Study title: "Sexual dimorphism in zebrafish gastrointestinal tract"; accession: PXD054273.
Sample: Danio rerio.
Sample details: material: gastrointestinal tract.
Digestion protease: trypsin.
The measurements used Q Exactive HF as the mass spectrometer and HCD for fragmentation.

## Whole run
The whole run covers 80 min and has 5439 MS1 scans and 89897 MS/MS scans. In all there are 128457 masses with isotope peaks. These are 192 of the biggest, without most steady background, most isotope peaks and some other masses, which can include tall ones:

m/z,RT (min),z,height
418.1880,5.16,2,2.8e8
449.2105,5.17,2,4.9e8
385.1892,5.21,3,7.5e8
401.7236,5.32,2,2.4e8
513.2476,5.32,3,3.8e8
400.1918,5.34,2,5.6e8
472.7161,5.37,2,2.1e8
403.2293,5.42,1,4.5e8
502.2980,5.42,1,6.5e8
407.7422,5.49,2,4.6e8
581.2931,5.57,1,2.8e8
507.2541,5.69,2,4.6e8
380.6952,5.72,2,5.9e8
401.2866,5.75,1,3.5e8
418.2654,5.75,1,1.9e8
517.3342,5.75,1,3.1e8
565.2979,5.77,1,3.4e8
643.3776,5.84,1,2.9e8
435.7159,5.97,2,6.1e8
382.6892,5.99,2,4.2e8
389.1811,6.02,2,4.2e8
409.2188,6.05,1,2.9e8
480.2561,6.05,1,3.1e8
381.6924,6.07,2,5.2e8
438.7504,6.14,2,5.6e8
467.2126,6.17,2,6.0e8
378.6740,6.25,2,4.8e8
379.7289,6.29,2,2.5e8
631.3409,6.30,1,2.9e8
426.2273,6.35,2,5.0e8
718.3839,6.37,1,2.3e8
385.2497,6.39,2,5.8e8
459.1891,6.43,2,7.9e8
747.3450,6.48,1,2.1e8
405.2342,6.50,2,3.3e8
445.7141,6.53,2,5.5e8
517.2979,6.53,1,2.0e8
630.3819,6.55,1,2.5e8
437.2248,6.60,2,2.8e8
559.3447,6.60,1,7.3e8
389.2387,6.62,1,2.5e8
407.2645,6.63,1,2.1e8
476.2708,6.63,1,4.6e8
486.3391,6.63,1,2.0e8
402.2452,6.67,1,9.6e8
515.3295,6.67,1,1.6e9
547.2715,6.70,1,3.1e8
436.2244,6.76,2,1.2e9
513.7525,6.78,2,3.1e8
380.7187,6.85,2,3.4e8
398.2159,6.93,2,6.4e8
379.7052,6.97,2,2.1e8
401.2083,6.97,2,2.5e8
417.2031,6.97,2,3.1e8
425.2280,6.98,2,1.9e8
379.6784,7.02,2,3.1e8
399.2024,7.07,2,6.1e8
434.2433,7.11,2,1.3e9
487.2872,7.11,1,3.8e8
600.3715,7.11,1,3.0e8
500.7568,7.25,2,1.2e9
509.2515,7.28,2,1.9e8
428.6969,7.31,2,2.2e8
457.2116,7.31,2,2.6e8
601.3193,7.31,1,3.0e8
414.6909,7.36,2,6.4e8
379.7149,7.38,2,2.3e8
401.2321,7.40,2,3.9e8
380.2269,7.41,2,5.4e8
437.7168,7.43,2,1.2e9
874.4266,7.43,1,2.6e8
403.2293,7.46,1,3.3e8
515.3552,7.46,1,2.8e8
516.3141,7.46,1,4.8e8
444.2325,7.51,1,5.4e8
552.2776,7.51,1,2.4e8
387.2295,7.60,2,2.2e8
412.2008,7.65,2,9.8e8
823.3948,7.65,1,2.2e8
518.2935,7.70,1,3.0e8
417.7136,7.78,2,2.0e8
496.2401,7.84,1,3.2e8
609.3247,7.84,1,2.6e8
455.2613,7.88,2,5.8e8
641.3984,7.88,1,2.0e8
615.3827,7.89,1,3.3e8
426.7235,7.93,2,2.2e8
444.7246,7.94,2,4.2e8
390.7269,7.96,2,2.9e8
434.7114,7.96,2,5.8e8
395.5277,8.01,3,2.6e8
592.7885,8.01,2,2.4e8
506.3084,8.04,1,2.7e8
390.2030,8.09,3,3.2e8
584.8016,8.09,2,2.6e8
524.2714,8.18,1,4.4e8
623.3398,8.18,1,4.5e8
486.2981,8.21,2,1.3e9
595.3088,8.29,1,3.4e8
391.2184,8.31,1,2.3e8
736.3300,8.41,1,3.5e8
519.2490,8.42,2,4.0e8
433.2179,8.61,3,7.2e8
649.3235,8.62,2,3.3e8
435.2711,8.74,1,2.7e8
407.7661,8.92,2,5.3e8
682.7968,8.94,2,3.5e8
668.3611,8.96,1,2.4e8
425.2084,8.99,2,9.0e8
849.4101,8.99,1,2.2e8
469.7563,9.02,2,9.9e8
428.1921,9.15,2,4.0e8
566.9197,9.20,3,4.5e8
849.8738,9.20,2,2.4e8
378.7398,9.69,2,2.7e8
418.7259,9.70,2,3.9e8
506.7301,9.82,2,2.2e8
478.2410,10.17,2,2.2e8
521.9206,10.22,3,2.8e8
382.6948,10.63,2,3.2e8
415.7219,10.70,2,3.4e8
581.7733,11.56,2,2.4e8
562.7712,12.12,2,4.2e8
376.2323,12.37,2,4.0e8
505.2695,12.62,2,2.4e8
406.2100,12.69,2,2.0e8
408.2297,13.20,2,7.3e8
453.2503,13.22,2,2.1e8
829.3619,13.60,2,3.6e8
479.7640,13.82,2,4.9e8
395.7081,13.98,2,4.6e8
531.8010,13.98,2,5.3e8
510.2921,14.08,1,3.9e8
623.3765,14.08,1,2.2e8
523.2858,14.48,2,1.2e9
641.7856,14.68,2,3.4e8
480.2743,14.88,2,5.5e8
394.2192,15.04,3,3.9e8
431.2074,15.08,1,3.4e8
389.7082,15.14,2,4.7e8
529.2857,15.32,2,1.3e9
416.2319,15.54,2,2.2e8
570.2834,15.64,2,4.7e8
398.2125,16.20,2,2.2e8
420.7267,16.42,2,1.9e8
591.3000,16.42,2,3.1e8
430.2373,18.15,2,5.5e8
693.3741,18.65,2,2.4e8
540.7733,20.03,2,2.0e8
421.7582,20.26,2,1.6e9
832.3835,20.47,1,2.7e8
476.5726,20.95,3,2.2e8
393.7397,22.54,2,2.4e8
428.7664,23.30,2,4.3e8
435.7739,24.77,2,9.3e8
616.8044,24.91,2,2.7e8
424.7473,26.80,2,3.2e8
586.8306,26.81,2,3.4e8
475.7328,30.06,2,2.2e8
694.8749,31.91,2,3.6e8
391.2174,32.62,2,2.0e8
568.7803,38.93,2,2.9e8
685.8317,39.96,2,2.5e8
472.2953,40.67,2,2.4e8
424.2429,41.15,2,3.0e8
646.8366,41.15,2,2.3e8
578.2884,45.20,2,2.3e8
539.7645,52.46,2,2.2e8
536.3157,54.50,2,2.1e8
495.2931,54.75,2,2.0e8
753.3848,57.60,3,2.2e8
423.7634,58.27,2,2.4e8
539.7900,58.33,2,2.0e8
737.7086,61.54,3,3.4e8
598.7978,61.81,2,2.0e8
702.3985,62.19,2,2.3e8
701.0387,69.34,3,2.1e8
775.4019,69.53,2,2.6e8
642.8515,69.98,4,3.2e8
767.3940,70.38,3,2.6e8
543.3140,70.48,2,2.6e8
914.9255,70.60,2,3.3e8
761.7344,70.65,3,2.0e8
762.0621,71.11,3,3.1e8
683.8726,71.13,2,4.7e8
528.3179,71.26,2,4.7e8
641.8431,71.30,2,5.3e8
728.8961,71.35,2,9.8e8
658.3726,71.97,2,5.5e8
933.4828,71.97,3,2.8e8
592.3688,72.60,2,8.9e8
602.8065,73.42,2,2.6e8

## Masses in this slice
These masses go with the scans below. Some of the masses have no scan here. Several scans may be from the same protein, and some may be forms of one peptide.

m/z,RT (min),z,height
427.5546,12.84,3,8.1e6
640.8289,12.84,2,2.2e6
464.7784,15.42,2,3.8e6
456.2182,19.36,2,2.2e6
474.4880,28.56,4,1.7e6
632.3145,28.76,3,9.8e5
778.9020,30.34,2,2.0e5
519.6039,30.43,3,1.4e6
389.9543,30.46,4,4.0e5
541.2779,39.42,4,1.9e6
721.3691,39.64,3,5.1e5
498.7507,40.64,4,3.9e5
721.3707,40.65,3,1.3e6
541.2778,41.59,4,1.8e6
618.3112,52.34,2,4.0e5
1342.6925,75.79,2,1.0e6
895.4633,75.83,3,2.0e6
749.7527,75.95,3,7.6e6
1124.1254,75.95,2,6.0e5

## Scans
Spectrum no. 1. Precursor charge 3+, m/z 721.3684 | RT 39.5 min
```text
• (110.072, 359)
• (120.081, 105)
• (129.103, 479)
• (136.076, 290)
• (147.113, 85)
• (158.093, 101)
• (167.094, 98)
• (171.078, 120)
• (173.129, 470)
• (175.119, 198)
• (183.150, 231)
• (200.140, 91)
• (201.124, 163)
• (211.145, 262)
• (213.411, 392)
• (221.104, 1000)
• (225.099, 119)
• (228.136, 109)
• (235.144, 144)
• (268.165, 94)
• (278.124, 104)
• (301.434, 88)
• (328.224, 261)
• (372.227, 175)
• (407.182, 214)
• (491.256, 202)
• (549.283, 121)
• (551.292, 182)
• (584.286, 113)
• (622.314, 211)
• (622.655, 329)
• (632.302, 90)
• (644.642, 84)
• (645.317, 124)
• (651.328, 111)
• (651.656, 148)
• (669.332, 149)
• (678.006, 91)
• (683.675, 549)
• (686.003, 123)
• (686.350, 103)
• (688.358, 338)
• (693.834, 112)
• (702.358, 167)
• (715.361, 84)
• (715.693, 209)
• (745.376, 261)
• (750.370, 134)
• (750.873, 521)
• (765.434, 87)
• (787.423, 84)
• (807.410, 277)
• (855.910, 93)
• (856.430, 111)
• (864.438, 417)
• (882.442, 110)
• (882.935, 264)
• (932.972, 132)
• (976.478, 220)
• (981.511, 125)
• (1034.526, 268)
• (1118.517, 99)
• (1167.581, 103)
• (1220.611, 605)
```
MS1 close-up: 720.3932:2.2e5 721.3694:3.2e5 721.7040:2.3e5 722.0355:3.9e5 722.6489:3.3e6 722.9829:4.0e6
Potential peptides:
  LPSHNIYGLGEH(cam)VHQTFR - highly likely, 85%
Marked peaks: 110.072 imm(H), 120.081 imm(F), 136.076 imm(Y), 158.093 y1-NH3, 175.119 y1, 183.150 a2, 211.145 b2, 228.136 internal GLG, 491.256 y7²⁺, 549.283 b5, 551.292 y4, 584.286 y9²⁺, 622.314 y15³⁺, 651.328 y16³⁺, 651.656 y16³⁺+i, 669.332 y11²⁺, 683.675 y17³⁺, 688.358 y5, 715.361 parent-H2O³⁺, 715.693 parent-NH3³⁺, 750.873 y12²⁺, 787.423 y6, 807.410 y13²⁺, 855.910 y14-NH3²⁺, 864.438 y14²⁺, 882.442 b8, 932.972 y15²⁺, 976.478 y16²⁺, 981.511 y7, 1034.526 b10-H2O, 1167.581 y9

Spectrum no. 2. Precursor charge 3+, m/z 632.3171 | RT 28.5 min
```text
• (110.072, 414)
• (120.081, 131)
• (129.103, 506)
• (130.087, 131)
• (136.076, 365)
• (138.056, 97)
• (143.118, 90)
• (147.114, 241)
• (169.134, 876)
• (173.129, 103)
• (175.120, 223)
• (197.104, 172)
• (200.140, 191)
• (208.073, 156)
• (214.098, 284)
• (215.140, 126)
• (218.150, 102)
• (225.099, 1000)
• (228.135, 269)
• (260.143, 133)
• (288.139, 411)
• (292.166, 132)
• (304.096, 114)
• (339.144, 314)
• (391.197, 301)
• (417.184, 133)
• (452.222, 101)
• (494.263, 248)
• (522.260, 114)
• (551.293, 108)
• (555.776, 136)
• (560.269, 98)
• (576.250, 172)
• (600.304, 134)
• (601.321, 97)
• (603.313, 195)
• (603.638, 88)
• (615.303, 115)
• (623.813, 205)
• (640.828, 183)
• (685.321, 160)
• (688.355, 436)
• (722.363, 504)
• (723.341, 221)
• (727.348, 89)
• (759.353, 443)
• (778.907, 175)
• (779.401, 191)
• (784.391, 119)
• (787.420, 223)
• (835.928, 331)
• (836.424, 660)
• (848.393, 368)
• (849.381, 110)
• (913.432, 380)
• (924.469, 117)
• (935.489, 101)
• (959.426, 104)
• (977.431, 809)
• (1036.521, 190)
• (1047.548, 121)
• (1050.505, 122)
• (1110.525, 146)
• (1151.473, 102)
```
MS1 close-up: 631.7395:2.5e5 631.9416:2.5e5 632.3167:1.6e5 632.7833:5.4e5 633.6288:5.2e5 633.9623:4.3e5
Compared with scan 1, this peptide measures about 267.15 Da lighter. Recurring here: scan 1's y1, y4, y5 and y6.
Potential peptides:
  SHNIYGLGEHVHQTFR - almost certain, 99%
Marked peaks: 110.072 imm(H), 120.081 imm(F), 136.076 imm(Y), 175.120 y1, 197.104 a2, 225.099 b2, 228.135 internal GLG, 339.144 b3, 391.197 internal NIY, 452.222 b4, 551.293 y4, 555.776 y9²⁺, 603.313 y10-H2O²⁺, 640.828 y11²⁺, 688.355 y5, 722.363 y12²⁺, 778.907 y13²⁺, 787.420 y6, 835.928 y14²⁺, 836.424 y14²⁺+i, 924.469 y7

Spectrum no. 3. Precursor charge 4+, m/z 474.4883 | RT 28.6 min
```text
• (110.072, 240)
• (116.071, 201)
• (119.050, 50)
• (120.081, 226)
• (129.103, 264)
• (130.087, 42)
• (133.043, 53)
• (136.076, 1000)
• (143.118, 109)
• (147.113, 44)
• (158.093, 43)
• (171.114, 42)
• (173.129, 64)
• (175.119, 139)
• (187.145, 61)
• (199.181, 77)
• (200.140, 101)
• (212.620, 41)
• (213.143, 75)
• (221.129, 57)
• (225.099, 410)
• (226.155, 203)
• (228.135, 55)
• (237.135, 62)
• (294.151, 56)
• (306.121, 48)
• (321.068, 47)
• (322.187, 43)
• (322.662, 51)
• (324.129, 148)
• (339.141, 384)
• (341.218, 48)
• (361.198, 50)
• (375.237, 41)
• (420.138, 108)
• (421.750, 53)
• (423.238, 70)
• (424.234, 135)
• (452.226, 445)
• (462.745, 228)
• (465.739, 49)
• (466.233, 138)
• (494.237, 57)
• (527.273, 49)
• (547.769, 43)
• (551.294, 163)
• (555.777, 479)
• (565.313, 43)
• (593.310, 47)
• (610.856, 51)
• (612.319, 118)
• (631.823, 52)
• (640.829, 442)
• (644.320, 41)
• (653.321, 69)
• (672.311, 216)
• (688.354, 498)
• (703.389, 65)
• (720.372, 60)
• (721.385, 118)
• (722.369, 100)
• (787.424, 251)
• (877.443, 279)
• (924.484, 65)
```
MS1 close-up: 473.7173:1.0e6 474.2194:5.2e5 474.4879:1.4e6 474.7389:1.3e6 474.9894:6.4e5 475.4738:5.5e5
Same neutral mass as scan 2, in a different charge state and at about the same time. Recurring here: that scan's b4, y1, y4, y5, y6, y7, y9²⁺ and y11²⁺.
Potential peptides:
  SHNIYGLGEHVHQTFR - almost certain, 99%
Marked peaks: 110.072 imm(H), 120.081 imm(F), 136.076 imm(Y), 143.118 internal GL-CO, 158.093 y1-NH3, 171.114 internal GL, 175.119 y1, 200.140 internal NI-CO, 225.099 b2, 228.135 internal NI, 237.135 internal HV, 306.121 internal GEH-H2O, 322.187 y2, 324.129 internal GEH, 339.141 b3, 423.238 y3, 424.234 a4, 452.226 b4, 462.745 y7²⁺, 551.294 y4, 555.777 y9²⁺, 612.319 y10²⁺, 631.823 y11-H2O²⁺, 640.829 y11²⁺, 644.320 a6, 672.311 b6, 688.354 y5, 787.424 y6, 924.484 y7

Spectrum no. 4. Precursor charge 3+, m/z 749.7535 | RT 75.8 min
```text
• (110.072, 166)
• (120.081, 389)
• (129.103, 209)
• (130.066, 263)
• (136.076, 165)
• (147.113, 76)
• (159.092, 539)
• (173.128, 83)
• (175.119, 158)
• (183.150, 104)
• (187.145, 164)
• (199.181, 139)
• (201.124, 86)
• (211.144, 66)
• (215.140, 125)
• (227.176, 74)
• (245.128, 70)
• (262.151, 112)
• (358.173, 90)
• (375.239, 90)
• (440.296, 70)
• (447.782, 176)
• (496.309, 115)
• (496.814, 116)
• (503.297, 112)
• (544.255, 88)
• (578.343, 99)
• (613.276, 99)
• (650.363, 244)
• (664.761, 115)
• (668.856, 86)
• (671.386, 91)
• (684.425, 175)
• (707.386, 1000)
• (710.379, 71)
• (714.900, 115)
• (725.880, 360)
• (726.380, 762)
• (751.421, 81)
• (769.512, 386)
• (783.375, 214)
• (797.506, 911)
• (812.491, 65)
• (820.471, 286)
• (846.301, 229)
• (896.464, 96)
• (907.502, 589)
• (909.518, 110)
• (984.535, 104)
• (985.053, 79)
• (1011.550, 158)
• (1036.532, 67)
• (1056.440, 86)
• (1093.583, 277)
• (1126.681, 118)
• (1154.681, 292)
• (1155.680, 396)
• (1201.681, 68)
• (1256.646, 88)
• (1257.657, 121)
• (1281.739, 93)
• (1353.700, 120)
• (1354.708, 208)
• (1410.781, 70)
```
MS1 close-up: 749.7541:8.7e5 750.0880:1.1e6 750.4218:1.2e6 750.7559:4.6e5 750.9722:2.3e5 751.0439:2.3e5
Potential peptides:
  LIGRPFIPPYWSLGFQISR - almost certain, 99%
Marked peaks: 120.081 imm(F), 136.076 imm(Y), 159.092 imm(W), 173.128 internal SL-CO, 175.119 y1, 183.150 internal IP-CO, 199.181 a2, 201.124 internal SL, 211.144 internal IP, 227.176 b2, 245.128 y2-NH3, 262.151 y2, 375.239 y3, 440.296 b4, 447.782 b8²⁺, 496.309 b9²⁺, 496.814 b9²⁺+i, 503.297 y4, 544.255 internal PPYW, 650.363 y5, 684.425 b6, 707.386 y6, 725.880 y12²⁺, 769.512 a7, 797.506 b7, 820.471 y7, 907.502 y8, 1093.583 y9, 1126.681 a10, 1154.681 b10, 1155.680 b10+i, 1256.646 y10, 1257.657 y10+i, 1353.700 y11

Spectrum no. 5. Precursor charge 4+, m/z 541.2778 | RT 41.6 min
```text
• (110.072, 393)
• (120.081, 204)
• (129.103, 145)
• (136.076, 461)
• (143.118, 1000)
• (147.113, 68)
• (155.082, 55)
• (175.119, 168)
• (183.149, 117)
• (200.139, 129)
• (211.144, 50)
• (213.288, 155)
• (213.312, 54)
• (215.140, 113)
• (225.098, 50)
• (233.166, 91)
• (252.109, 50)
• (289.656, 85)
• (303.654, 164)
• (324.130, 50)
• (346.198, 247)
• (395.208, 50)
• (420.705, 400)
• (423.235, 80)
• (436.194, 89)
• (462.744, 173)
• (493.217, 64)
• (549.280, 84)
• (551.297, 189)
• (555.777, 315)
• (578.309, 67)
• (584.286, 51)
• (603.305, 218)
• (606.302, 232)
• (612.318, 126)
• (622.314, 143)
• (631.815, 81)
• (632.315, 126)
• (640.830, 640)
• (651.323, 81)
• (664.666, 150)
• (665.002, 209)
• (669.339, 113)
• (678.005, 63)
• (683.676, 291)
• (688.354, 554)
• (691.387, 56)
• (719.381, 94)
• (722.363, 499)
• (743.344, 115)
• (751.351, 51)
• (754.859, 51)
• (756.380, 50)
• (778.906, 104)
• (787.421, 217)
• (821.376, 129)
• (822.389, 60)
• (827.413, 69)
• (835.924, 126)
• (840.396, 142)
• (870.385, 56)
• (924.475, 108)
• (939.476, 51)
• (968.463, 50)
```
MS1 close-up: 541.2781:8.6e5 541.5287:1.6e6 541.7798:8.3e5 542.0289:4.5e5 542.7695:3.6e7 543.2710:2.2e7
Potential peptides: no peptide assigned

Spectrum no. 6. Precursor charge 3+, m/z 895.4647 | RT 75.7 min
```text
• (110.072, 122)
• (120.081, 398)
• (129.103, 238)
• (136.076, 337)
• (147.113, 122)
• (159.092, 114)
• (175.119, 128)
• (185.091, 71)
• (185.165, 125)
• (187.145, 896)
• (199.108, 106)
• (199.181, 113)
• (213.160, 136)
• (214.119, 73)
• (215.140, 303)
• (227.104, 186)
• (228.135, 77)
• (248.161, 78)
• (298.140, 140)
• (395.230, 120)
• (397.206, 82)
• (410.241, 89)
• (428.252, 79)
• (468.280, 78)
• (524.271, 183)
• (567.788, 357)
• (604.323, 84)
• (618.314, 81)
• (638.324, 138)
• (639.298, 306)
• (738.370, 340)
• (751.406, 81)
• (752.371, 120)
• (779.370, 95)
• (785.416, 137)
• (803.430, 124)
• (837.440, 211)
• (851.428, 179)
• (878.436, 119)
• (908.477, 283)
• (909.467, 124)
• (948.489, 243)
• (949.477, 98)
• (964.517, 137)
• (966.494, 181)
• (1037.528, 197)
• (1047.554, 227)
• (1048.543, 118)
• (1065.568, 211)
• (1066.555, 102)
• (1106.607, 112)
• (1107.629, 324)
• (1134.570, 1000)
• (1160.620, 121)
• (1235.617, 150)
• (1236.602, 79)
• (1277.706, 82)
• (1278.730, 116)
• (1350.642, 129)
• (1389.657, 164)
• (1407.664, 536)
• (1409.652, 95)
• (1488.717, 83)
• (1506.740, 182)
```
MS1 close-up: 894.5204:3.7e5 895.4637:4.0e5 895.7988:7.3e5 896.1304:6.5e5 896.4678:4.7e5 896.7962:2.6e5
Potential peptides:
  TIGGVLDFYVLVGDTPEAVVDEFTK - almost certain, 99%
Marked peaks: 120.081 imm(F), 129.103 y1-H2O, 136.076 imm(Y), 147.113 y1, 185.165 internal VL-CO, 187.145 a2, 199.108 internal TP, 213.160 internal VL, 214.119 internal GGV, 215.140 b2, 227.104 internal PE, 228.135 internal IGG, 248.161 y2, 298.140 internal PEA, 395.230 y3, 397.206 internal PEAV, 410.241 b5-H2O, 428.252 b5, 524.271 y4, 567.788 y10²⁺, 618.314 y11²⁺, 639.298 y5, 738.370 y6, 785.416 b8-H2O, 803.430 b8, 837.440 y7, 851.428 y16-NH3²⁺, 908.477 y8, 948.489 b9-H2O, 966.494 b9, 1037.528 y9, 1047.554 b10-H2O, 1065.568 b10, 1134.570 y10, 1235.617 y11, 1277.706 b12, 1350.642 y12, 1389.657 y13-H2O, 1407.664 y13, 1488.717 y14-H2O, 1506.740 y14

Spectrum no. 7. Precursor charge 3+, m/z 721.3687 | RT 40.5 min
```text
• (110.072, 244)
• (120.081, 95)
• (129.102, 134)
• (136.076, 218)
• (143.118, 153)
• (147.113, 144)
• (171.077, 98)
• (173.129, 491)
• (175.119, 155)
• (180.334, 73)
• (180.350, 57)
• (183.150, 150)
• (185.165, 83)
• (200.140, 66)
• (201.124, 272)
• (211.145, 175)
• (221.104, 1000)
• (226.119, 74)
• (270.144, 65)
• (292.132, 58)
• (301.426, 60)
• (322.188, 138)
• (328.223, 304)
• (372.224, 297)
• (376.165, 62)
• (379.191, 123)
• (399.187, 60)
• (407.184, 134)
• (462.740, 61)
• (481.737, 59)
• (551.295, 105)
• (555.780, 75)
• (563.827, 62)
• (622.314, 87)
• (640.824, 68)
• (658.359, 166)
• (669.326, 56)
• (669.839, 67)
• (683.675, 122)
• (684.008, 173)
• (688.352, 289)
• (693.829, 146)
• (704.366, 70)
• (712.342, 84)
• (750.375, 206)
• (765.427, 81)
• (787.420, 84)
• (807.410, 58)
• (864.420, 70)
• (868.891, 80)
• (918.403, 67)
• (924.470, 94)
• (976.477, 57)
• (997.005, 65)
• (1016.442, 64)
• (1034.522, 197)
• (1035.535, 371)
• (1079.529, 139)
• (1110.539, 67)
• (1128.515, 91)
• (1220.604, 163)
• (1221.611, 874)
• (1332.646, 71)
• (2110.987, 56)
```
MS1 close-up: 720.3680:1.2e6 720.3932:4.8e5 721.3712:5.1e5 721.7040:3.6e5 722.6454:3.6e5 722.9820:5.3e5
The same precursor as scan 1. A modification may sit on another residue here, which would move the fragments between the two sites. Recurring here: scan 1's y5, y6, y11²⁺, y13²⁺, y14²⁺, y15³⁺, y16²⁺ and y17³⁺.
Potential peptides:
  LPSHNIYGLGE(cam)HVHQTFR - about even, 60%
Marked peaks: 110.072 imm(H), 120.081 imm(F), 136.076 imm(Y), 175.119 y1, 183.150 a2, 211.145 b2, 322.188 y2, 462.740 y7²⁺, 551.295 y4, 555.780 y8²⁺, 622.314 y15³⁺, 640.824 y10²⁺, 669.326 y11²⁺, 683.675 y17³⁺, 684.008 y17³⁺+i, 688.352 y5, 712.342 internal PSHNIY, 787.420 y6, 807.410 y13²⁺, 864.420 y14²⁺, 924.470 y7, 976.477 y16²⁺, 1034.522 b10-H2O, 1035.535 b10-NH3, 1110.539 y8, 1220.604 b11-H2O, 1221.611 b11-NH3

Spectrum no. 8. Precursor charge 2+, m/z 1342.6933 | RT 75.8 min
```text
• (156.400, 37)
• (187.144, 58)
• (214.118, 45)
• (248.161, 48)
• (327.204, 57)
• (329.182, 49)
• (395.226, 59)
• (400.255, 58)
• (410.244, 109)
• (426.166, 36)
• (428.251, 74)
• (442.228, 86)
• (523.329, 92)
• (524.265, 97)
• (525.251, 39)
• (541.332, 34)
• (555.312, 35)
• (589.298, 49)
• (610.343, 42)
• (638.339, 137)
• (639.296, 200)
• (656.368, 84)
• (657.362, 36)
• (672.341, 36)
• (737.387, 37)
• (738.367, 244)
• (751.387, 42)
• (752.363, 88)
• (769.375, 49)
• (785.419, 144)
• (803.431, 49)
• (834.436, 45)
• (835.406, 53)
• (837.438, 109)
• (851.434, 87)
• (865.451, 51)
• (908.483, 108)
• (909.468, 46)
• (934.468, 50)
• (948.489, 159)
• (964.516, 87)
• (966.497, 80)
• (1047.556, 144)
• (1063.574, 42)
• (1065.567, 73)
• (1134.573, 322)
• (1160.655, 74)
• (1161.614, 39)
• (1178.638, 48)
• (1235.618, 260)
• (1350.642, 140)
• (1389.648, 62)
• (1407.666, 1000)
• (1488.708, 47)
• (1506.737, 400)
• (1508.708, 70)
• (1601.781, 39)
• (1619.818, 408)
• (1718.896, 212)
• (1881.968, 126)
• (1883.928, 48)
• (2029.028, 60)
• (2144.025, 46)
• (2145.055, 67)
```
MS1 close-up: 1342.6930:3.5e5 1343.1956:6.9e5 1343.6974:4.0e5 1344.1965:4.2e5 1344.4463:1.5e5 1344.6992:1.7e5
The same neutral mass as scan 6, in a different charge state and at about the same time. Shared peaks include that scan's y6, y7, y8, y10, y11, y12, y13 and y14.
Potential peptides:
  TIGGVLDFYVLVGDTPEAVVDEFTK - almost certain, 99%
Marked peaks: 187.144 a2, 214.118 internal GGV, 248.161 y2, 327.204 internal IGGV, 329.182 b4, 395.226 y3, 400.255 a5, 410.244 b5-H2O, 426.166 internal DFY, 428.251 b5, 523.329 b6-H2O, 524.265 y4, 541.332 b6, 638.339 b7-H2O, 639.296 y5, 656.368 b7, 738.367 y6, 785.419 b8-H2O, 803.431 b8, 837.438 y7, 851.434 y16-NH3²⁺, 908.483 y8, 948.489 b9-H2O, 966.497 b9, 1047.556 b10-H2O, 1065.567 b10, 1134.573 y10, 1160.655 b11-H2O, 1178.638 b11, 1235.618 y11, 1350.642 y12, 1389.648 y13-H2O, 1407.666 y13, 1488.708 y14-H2O, 1506.737 y14, 1601.781 y15-H2O, 1619.818 y15, 1718.896 y16, 1881.968 y17, 2029.028 y18, 2144.025 y19

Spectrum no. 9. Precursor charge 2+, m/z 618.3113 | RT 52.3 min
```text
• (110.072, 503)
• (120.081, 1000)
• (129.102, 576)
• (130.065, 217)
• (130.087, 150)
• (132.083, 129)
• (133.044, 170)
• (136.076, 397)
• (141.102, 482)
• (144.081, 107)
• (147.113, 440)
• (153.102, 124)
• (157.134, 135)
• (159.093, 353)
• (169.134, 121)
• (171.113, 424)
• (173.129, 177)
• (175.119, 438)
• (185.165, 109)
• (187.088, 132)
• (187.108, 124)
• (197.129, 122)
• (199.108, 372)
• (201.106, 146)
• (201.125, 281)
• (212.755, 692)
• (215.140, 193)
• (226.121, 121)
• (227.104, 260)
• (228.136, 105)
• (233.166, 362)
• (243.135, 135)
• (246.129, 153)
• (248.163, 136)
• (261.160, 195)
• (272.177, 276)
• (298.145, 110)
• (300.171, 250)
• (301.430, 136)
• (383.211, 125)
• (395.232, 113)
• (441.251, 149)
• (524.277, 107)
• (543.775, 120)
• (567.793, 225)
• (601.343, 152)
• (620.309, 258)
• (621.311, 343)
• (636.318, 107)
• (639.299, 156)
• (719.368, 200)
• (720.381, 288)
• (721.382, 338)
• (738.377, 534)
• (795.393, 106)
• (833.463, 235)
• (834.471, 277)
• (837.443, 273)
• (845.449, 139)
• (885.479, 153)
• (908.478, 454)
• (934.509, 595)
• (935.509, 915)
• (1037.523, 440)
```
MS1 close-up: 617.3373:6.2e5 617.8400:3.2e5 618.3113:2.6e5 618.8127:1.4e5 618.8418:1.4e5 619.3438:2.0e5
Compared with scan 8, this peptide measures about 1448.76 Da lighter. The peaks in common include scan 8's y2, y3, y4, y5, y6, y7 and y8.
Potential peptides:
  TPEAVVDEFTK - almost certain, 99%
Marked peaks: 120.081 imm(F), 129.102 y1-H2O, 130.087 y1-NH3, 147.113 y1, 171.113 a2, 199.108 b2, 248.163 y2, 298.145 internal PEA, 395.232 y3, 524.277 y4, 567.793 y10²⁺, 639.299 y5, 738.377 y6, 837.443 y7, 908.478 y8, 1037.523 y9

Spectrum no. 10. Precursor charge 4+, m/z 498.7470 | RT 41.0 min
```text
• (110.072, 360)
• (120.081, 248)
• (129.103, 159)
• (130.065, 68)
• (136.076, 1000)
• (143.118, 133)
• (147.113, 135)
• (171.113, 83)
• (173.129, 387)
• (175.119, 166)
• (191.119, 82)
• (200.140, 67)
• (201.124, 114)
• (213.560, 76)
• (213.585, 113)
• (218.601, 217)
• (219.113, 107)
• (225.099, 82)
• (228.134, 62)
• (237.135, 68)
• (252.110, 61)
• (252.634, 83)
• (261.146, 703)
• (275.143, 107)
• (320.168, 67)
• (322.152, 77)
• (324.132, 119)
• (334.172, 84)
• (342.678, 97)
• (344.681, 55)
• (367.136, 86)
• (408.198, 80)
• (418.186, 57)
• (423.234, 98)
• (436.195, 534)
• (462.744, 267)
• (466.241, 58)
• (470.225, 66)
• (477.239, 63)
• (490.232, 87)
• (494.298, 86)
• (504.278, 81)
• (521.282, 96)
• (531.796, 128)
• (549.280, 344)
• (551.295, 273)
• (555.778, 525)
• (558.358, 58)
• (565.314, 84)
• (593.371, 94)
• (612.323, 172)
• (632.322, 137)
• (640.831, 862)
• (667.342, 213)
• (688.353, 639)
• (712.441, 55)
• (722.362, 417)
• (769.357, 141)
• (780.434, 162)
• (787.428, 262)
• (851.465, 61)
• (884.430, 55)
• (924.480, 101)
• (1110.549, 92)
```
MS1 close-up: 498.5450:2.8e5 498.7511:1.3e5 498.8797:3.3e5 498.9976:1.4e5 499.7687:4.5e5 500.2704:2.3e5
Against scan 2, this peptide measures about 97.03 Da heavier. Shared peaks include scan 2's y1, y4, y5, y6, y7, y9²⁺, y11²⁺ and y12²⁺.
Potential peptides:
  PSHNIYGLGEHVHQTFR - highly likely, 90%
Marked peaks: 110.072 imm(H), 120.081 imm(F), 136.076 imm(Y), 143.118 internal GL-CO, 171.113 internal GL, 175.119 y1, 200.140 internal NI-CO, 218.601 b4²⁺, 225.099 internal SH, 228.134 internal NI, 237.135 internal HV, 252.110 internal HN, 275.143 b5²⁺, 322.152 b3, 324.132 internal GEH, 344.681 y5²⁺, 408.198 a4, 418.186 b4-H2O, 423.234 y3, 436.195 b4, 462.744 y7²⁺, 466.241 internal VHQT, 521.282 a5, 549.280 b5, 551.295 y4, 555.778 y9²⁺, 612.323 y10²⁺, 632.322 y16³⁺, 640.831 y11²⁺, 688.353 y5, 722.362 y12²⁺, 787.428 y6, 924.480 y7, 1110.549 y9

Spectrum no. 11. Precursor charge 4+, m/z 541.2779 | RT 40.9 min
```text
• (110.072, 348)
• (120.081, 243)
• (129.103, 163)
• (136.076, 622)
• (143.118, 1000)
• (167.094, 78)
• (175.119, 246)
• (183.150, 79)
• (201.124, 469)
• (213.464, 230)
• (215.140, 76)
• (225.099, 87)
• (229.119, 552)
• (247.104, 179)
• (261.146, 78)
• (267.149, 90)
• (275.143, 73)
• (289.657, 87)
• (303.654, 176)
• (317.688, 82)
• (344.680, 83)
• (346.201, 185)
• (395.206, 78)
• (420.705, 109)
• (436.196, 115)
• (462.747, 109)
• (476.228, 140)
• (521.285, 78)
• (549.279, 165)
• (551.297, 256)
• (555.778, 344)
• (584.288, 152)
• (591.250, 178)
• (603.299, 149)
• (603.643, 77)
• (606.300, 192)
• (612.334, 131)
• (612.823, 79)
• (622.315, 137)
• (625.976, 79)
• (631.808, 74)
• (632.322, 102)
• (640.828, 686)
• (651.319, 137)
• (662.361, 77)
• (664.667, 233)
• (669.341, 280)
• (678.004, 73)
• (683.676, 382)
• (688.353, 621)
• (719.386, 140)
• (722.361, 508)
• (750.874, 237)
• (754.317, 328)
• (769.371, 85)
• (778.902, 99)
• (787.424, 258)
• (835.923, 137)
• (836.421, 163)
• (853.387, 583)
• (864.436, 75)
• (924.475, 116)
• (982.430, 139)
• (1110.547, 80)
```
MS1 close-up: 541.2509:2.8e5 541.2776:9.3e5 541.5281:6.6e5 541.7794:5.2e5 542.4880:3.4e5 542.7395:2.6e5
Same neutral mass as scan 1, in a different charge state. A modification may sit on another residue here, which would move the fragments between the two sites. Shared peaks include scan 1's y1, y4, y5, y6, y15³⁺, y16³⁺ and y17³⁺.
Potential peptides:
  LPSH(cam)NIYGLGEHVHQTFR - about even, 50%
  (cam)-LPSHNIYGLGEHVHQTFR - less likely, 10%
  LPSHNIYGLGE(cam)HVHQTFR - less likely, 10%
The fragments leave the site open.
Marked peaks under the best match: 110.072 imm(H), 120.081 imm(F), 136.076 imm(Y), 175.119 y1, 183.150 a2, 267.149 y4-H2O²⁺, 303.654 b5²⁺, 344.680 y5²⁺, 462.747 y7²⁺, 551.297 y4, 555.778 y9²⁺, 606.300 b5, 622.315 y15³⁺, 632.322 y11-NH3²⁺, 640.828 y11²⁺, 651.319 y16³⁺, 683.676 y17³⁺, 688.353 y5, 719.386 b6, 722.361 y12²⁺, 778.902 y13²⁺, 787.424 y6, 835.923 y14²⁺, 836.421 y14²⁺+i, 864.436 b7-H2O, 924.475 y7, 1110.547 y9

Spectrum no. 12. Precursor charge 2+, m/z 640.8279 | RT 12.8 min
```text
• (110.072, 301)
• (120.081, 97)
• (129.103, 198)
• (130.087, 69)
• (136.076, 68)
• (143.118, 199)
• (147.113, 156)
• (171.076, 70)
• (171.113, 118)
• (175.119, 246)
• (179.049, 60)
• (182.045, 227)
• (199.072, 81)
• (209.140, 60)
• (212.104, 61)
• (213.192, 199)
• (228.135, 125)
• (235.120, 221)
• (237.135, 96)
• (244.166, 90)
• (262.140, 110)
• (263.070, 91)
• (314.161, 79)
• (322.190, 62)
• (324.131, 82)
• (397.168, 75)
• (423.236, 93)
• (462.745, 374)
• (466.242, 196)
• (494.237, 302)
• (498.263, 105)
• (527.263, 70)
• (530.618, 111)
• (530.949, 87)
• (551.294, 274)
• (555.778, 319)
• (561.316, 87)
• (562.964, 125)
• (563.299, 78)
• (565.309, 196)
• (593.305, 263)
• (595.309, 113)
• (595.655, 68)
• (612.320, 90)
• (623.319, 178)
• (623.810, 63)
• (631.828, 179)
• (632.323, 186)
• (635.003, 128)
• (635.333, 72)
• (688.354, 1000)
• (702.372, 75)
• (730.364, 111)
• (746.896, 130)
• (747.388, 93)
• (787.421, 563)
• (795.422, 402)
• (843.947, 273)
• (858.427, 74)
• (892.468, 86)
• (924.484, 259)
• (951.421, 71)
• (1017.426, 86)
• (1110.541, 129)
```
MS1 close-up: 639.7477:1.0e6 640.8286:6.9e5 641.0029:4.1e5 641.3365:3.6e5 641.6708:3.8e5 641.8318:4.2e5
Compared with scan 3, the neutral mass is about 614.28 Da lighter. Shared peaks include that scan's y3, y4, y5, y6, y7, y7²⁺, y9²⁺ and y10²⁺.
Potential peptides:
  GLGEHVHQTFR - almost certain, 99%
Marked peaks: 110.072 imm(H), 120.081 imm(F), 143.118 a2, 171.113 b2, 175.119 y1, 209.140 internal HV-CO, 228.135 b3, 237.135 internal HV, 322.190 y2, 324.131 internal GEH, 423.236 y3, 462.745 y7²⁺, 466.242 a5, 494.237 b5, 527.263 y8²⁺, 551.294 y4, 555.778 y9²⁺, 565.309 a6, 593.305 b6, 612.320 y10²⁺, 631.828 parent-H2O²⁺, 632.323 parent-NH3²⁺, 688.354 y5, 702.372 a7, 730.364 b7, 787.421 y6, 858.427 b8, 924.484 y7, 1110.541 y9

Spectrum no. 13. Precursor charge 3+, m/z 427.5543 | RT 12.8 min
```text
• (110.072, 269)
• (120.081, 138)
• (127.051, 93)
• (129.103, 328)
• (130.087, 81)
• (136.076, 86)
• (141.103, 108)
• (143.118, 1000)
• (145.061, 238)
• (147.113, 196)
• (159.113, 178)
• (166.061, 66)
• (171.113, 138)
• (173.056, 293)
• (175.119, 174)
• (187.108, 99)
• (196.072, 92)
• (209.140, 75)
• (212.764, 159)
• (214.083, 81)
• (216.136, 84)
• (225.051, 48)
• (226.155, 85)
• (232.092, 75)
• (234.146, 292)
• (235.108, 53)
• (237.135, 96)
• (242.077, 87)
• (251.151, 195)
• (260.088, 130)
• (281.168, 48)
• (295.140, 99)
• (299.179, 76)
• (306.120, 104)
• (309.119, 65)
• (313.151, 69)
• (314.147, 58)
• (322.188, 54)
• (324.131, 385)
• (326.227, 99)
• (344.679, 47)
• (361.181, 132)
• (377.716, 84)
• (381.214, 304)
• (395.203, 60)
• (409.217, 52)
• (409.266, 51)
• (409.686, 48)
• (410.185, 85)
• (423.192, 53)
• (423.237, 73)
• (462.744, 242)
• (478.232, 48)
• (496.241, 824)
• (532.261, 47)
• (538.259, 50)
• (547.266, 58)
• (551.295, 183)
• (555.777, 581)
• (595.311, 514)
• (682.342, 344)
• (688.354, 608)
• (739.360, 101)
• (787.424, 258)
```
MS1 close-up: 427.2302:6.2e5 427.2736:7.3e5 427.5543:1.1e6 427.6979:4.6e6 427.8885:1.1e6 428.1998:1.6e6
Same neutral mass as scan 12, at another charge and at about the same time. Shared peaks include that scan's y1, y2, y3, y4, y5, y6, y7²⁺ and y9²⁺.
Potential peptides:
  GLGEHVHQTFR - almost certain, 99%
Marked peaks: 110.072 imm(H), 120.081 imm(F), 143.118 a2, 171.113 b2, 175.119 y1, 306.120 internal GEH-H2O, 322.188 y2, 324.131 internal GEH, 344.679 y5²⁺, 423.237 y3, 462.744 y7²⁺, 547.266 y9-NH3²⁺, 551.295 y4, 555.777 y9²⁺, 688.354 y5, 787.424 y6

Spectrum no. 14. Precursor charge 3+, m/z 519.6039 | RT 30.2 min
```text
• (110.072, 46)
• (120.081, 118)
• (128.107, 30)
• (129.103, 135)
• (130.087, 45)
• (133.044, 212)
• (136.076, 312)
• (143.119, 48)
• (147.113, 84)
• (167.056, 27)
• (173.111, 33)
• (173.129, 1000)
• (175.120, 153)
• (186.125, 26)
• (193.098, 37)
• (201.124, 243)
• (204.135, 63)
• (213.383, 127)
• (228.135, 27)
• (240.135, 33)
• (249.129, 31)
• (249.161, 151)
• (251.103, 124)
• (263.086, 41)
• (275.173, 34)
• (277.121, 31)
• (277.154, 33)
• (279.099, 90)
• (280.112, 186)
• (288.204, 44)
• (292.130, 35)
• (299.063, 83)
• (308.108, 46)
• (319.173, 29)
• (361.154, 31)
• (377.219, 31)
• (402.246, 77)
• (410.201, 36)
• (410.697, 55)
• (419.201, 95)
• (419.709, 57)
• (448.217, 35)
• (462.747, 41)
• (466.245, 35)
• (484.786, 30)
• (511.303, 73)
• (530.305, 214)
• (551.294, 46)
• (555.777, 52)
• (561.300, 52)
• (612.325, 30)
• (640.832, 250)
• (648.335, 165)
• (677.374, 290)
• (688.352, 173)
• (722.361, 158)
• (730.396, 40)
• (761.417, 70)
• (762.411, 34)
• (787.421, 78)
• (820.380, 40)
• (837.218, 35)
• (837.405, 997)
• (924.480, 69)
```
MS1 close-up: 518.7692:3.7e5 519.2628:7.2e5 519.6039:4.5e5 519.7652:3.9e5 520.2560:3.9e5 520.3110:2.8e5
Compared with scan 12, this peptide measures about 276.15 Da heavier. The peaks in common include scan 12's y1, y4, y5, y6, y7, y7²⁺, y9²⁺ and y10²⁺.
Potential peptides:
  IYGLGEHVHQTFR - almost certain, 99%
Marked peaks: 110.072 imm(H), 120.081 imm(F), 136.076 imm(Y), 175.120 y1, 228.135 internal GLG, 249.161 a2, 277.154 b2, 462.747 y7²⁺, 551.294 y4, 555.777 y9²⁺, 612.325 y10²⁺, 640.832 y11²⁺, 688.352 y5, 722.361 y12²⁺, 787.421 y6, 924.480 y7

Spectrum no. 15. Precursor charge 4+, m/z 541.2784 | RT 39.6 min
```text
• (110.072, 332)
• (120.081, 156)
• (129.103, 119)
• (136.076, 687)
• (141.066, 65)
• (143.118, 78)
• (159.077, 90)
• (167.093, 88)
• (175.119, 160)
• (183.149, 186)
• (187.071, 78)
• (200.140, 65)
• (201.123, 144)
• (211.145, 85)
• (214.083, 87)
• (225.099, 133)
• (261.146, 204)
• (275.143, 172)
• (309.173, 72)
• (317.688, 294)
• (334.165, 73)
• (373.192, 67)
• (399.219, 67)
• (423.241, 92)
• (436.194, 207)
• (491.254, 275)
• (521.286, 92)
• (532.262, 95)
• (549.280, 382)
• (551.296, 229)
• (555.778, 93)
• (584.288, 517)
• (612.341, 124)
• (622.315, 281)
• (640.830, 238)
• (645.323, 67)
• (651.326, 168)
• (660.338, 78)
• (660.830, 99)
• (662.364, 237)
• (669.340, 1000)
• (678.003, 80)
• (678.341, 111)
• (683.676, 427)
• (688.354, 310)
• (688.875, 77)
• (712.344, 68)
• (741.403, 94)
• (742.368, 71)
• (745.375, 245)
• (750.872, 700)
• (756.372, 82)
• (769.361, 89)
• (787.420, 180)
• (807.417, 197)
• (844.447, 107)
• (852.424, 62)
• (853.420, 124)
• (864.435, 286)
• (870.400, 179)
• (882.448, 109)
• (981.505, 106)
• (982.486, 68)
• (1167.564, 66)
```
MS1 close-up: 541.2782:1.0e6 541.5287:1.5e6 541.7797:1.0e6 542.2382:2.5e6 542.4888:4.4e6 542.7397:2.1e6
Same neutral mass as scan 1, in a different charge state and at about the same time. A modification may sit on another residue here, which would move the fragments between the two sites. Shared peaks include that scan's y9²⁺, y11²⁺, y12²⁺, y13²⁺, y14²⁺, y15³⁺, y16³⁺ and y17³⁺.
Potential peptides:
  LPSHNIYGLGEHVH(cam)QTFR - more likely than not, 80%
  LPSHNIYGLGEH(cam)VHQTFR - less likely, 10%
The fragments leave the site open.
Marked peaks under the best match: 110.072 imm(H), 120.081 imm(F), 136.076 imm(Y), 159.077 internal GE-CO, 175.119 y1, 183.149 a2, 187.071 internal GE, 211.145 b2, 225.099 internal SH, 275.143 b5²⁺, 373.192 y5²⁺, 423.241 y3, 436.194 internal PSHN, 491.254 y7²⁺, 521.286 a5, 549.280 b5, 551.296 y4, 555.778 y8²⁺, 584.288 y9²⁺, 622.315 y15³⁺, 640.830 y10²⁺, 651.326 y16³⁺, 660.338 y11-H2O²⁺, 660.830 y11-NH3²⁺, 662.364 b6, 669.340 y11²⁺, 683.676 y17³⁺, 712.344 internal PSHNIY, 742.368 y12-NH3²⁺, 745.375 y5, 750.872 y12²⁺, 807.417 y13²⁺, 844.447 y6, 864.435 y14²⁺, 882.448 b8, 981.505 y7, 1167.564 y9

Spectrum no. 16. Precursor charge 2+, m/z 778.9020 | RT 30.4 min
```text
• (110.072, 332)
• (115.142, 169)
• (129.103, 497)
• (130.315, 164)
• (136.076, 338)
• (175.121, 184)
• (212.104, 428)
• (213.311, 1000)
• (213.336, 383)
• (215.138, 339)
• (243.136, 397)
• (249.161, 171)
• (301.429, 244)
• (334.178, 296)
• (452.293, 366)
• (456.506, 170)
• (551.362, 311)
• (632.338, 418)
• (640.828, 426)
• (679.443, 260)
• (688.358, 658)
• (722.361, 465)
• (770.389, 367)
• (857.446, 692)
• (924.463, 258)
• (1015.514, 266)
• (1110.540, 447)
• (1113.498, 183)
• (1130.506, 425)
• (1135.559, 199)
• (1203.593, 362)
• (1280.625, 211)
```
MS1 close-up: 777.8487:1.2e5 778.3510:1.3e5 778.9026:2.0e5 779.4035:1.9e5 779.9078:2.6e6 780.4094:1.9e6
Same neutral mass as scan 14, in a different charge state and at about the same time. The peaks in common include that scan's y1, y5, y7, y11²⁺ and y12²⁺.
Potential peptides:
  IYGLGEHVHQTFR - almost certain, 99%
Marked peaks: 110.072 imm(H), 136.076 imm(Y), 175.121 y1, 249.161 a2, 334.178 b3, 640.828 y11²⁺, 688.358 y5, 722.361 y12²⁺, 770.389 b7, 924.463 y7, 1110.540 y9, 1280.625 y11

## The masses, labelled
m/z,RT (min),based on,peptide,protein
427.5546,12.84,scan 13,GLGEHVHQTFR,"Sucrase-isomaltase, intestinal (A0AC58HWA7)"
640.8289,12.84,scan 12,GLGEHVHQTFR,"Sucrase-isomaltase, intestinal (A0AC58HWA7)"
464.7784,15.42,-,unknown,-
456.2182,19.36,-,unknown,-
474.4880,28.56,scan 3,SHNIYGLGEHVHQTFR,"Sucrase-isomaltase, intestinal (A0AC58HWA7)"
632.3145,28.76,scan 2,SHNIYGLGEHVHQTFR,"Sucrase-isomaltase, intestinal (A0AC58HWA7)"
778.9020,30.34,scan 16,IYGLGEHVHQTFR,"Sucrase-isomaltase, intestinal (A0AC58HWA7)"
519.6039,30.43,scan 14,IYGLGEHVHQTFR,"Sucrase-isomaltase, intestinal (A0AC58HWA7)"
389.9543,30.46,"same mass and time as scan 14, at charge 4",IYGLGEHVHQTFR,"Sucrase-isomaltase, intestinal (A0AC58HWA7)"
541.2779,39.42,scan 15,LPSHNIYGLGEHVH(cam)QTFR (site uncertain),"Sucrase-isomaltase, intestinal (A0AC58HWA7)"
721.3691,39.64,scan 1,LPSHNIYGLGEH(cam)VHQTFR,"Sucrase-isomaltase, intestinal (A0AC58HWA7)"
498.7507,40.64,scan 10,PSHNIYGLGEHVHQTFR,"Sucrase-isomaltase, intestinal (A0AC58HWA7)"
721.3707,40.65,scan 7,LPSHNIYGLGE(cam)HVHQTFR (uncertain),"Sucrase-isomaltase, intestinal (A0AC58HWA7), if the peptide is right"
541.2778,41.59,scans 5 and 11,LPSH(cam)NIYGLGEHVHQTFR (uncertain),"Sucrase-isomaltase, intestinal (A0AC58HWA7), if the peptide is right"
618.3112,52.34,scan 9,TPEAVVDEFTK,"Sucrase-isomaltase, intestinal (A0AC58HWA7)"
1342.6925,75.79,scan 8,TIGGVLDFYVLVGDTPEAVVDEFTK,"Sucrase-isomaltase, intestinal (A0AC58HWA7)"
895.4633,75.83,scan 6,TIGGVLDFYVLVGDTPEAVVDEFTK,"Sucrase-isomaltase, intestinal (A0AC58HWA7)"
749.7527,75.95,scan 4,LIGRPFIPPYWSLGFQISR,"Sucrase-isomaltase, intestinal (A0AC58HWA7)"
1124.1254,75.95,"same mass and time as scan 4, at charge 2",LIGRPFIPPYWSLGFQISR,"Sucrase-isomaltase, intestinal (A0AC58HWA7)"

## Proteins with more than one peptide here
- Scans 1, 2, 3, 4, 6, 8, 9, 10, 12, 13, 14, 15 and 16: 8 peptides of Sucrase-isomaltase, intestinal (si, A0AC58HWA7). These scans cover residues 221-238 and 304-347 of its 1809 residues. Scans 7 and 11 may belong here too.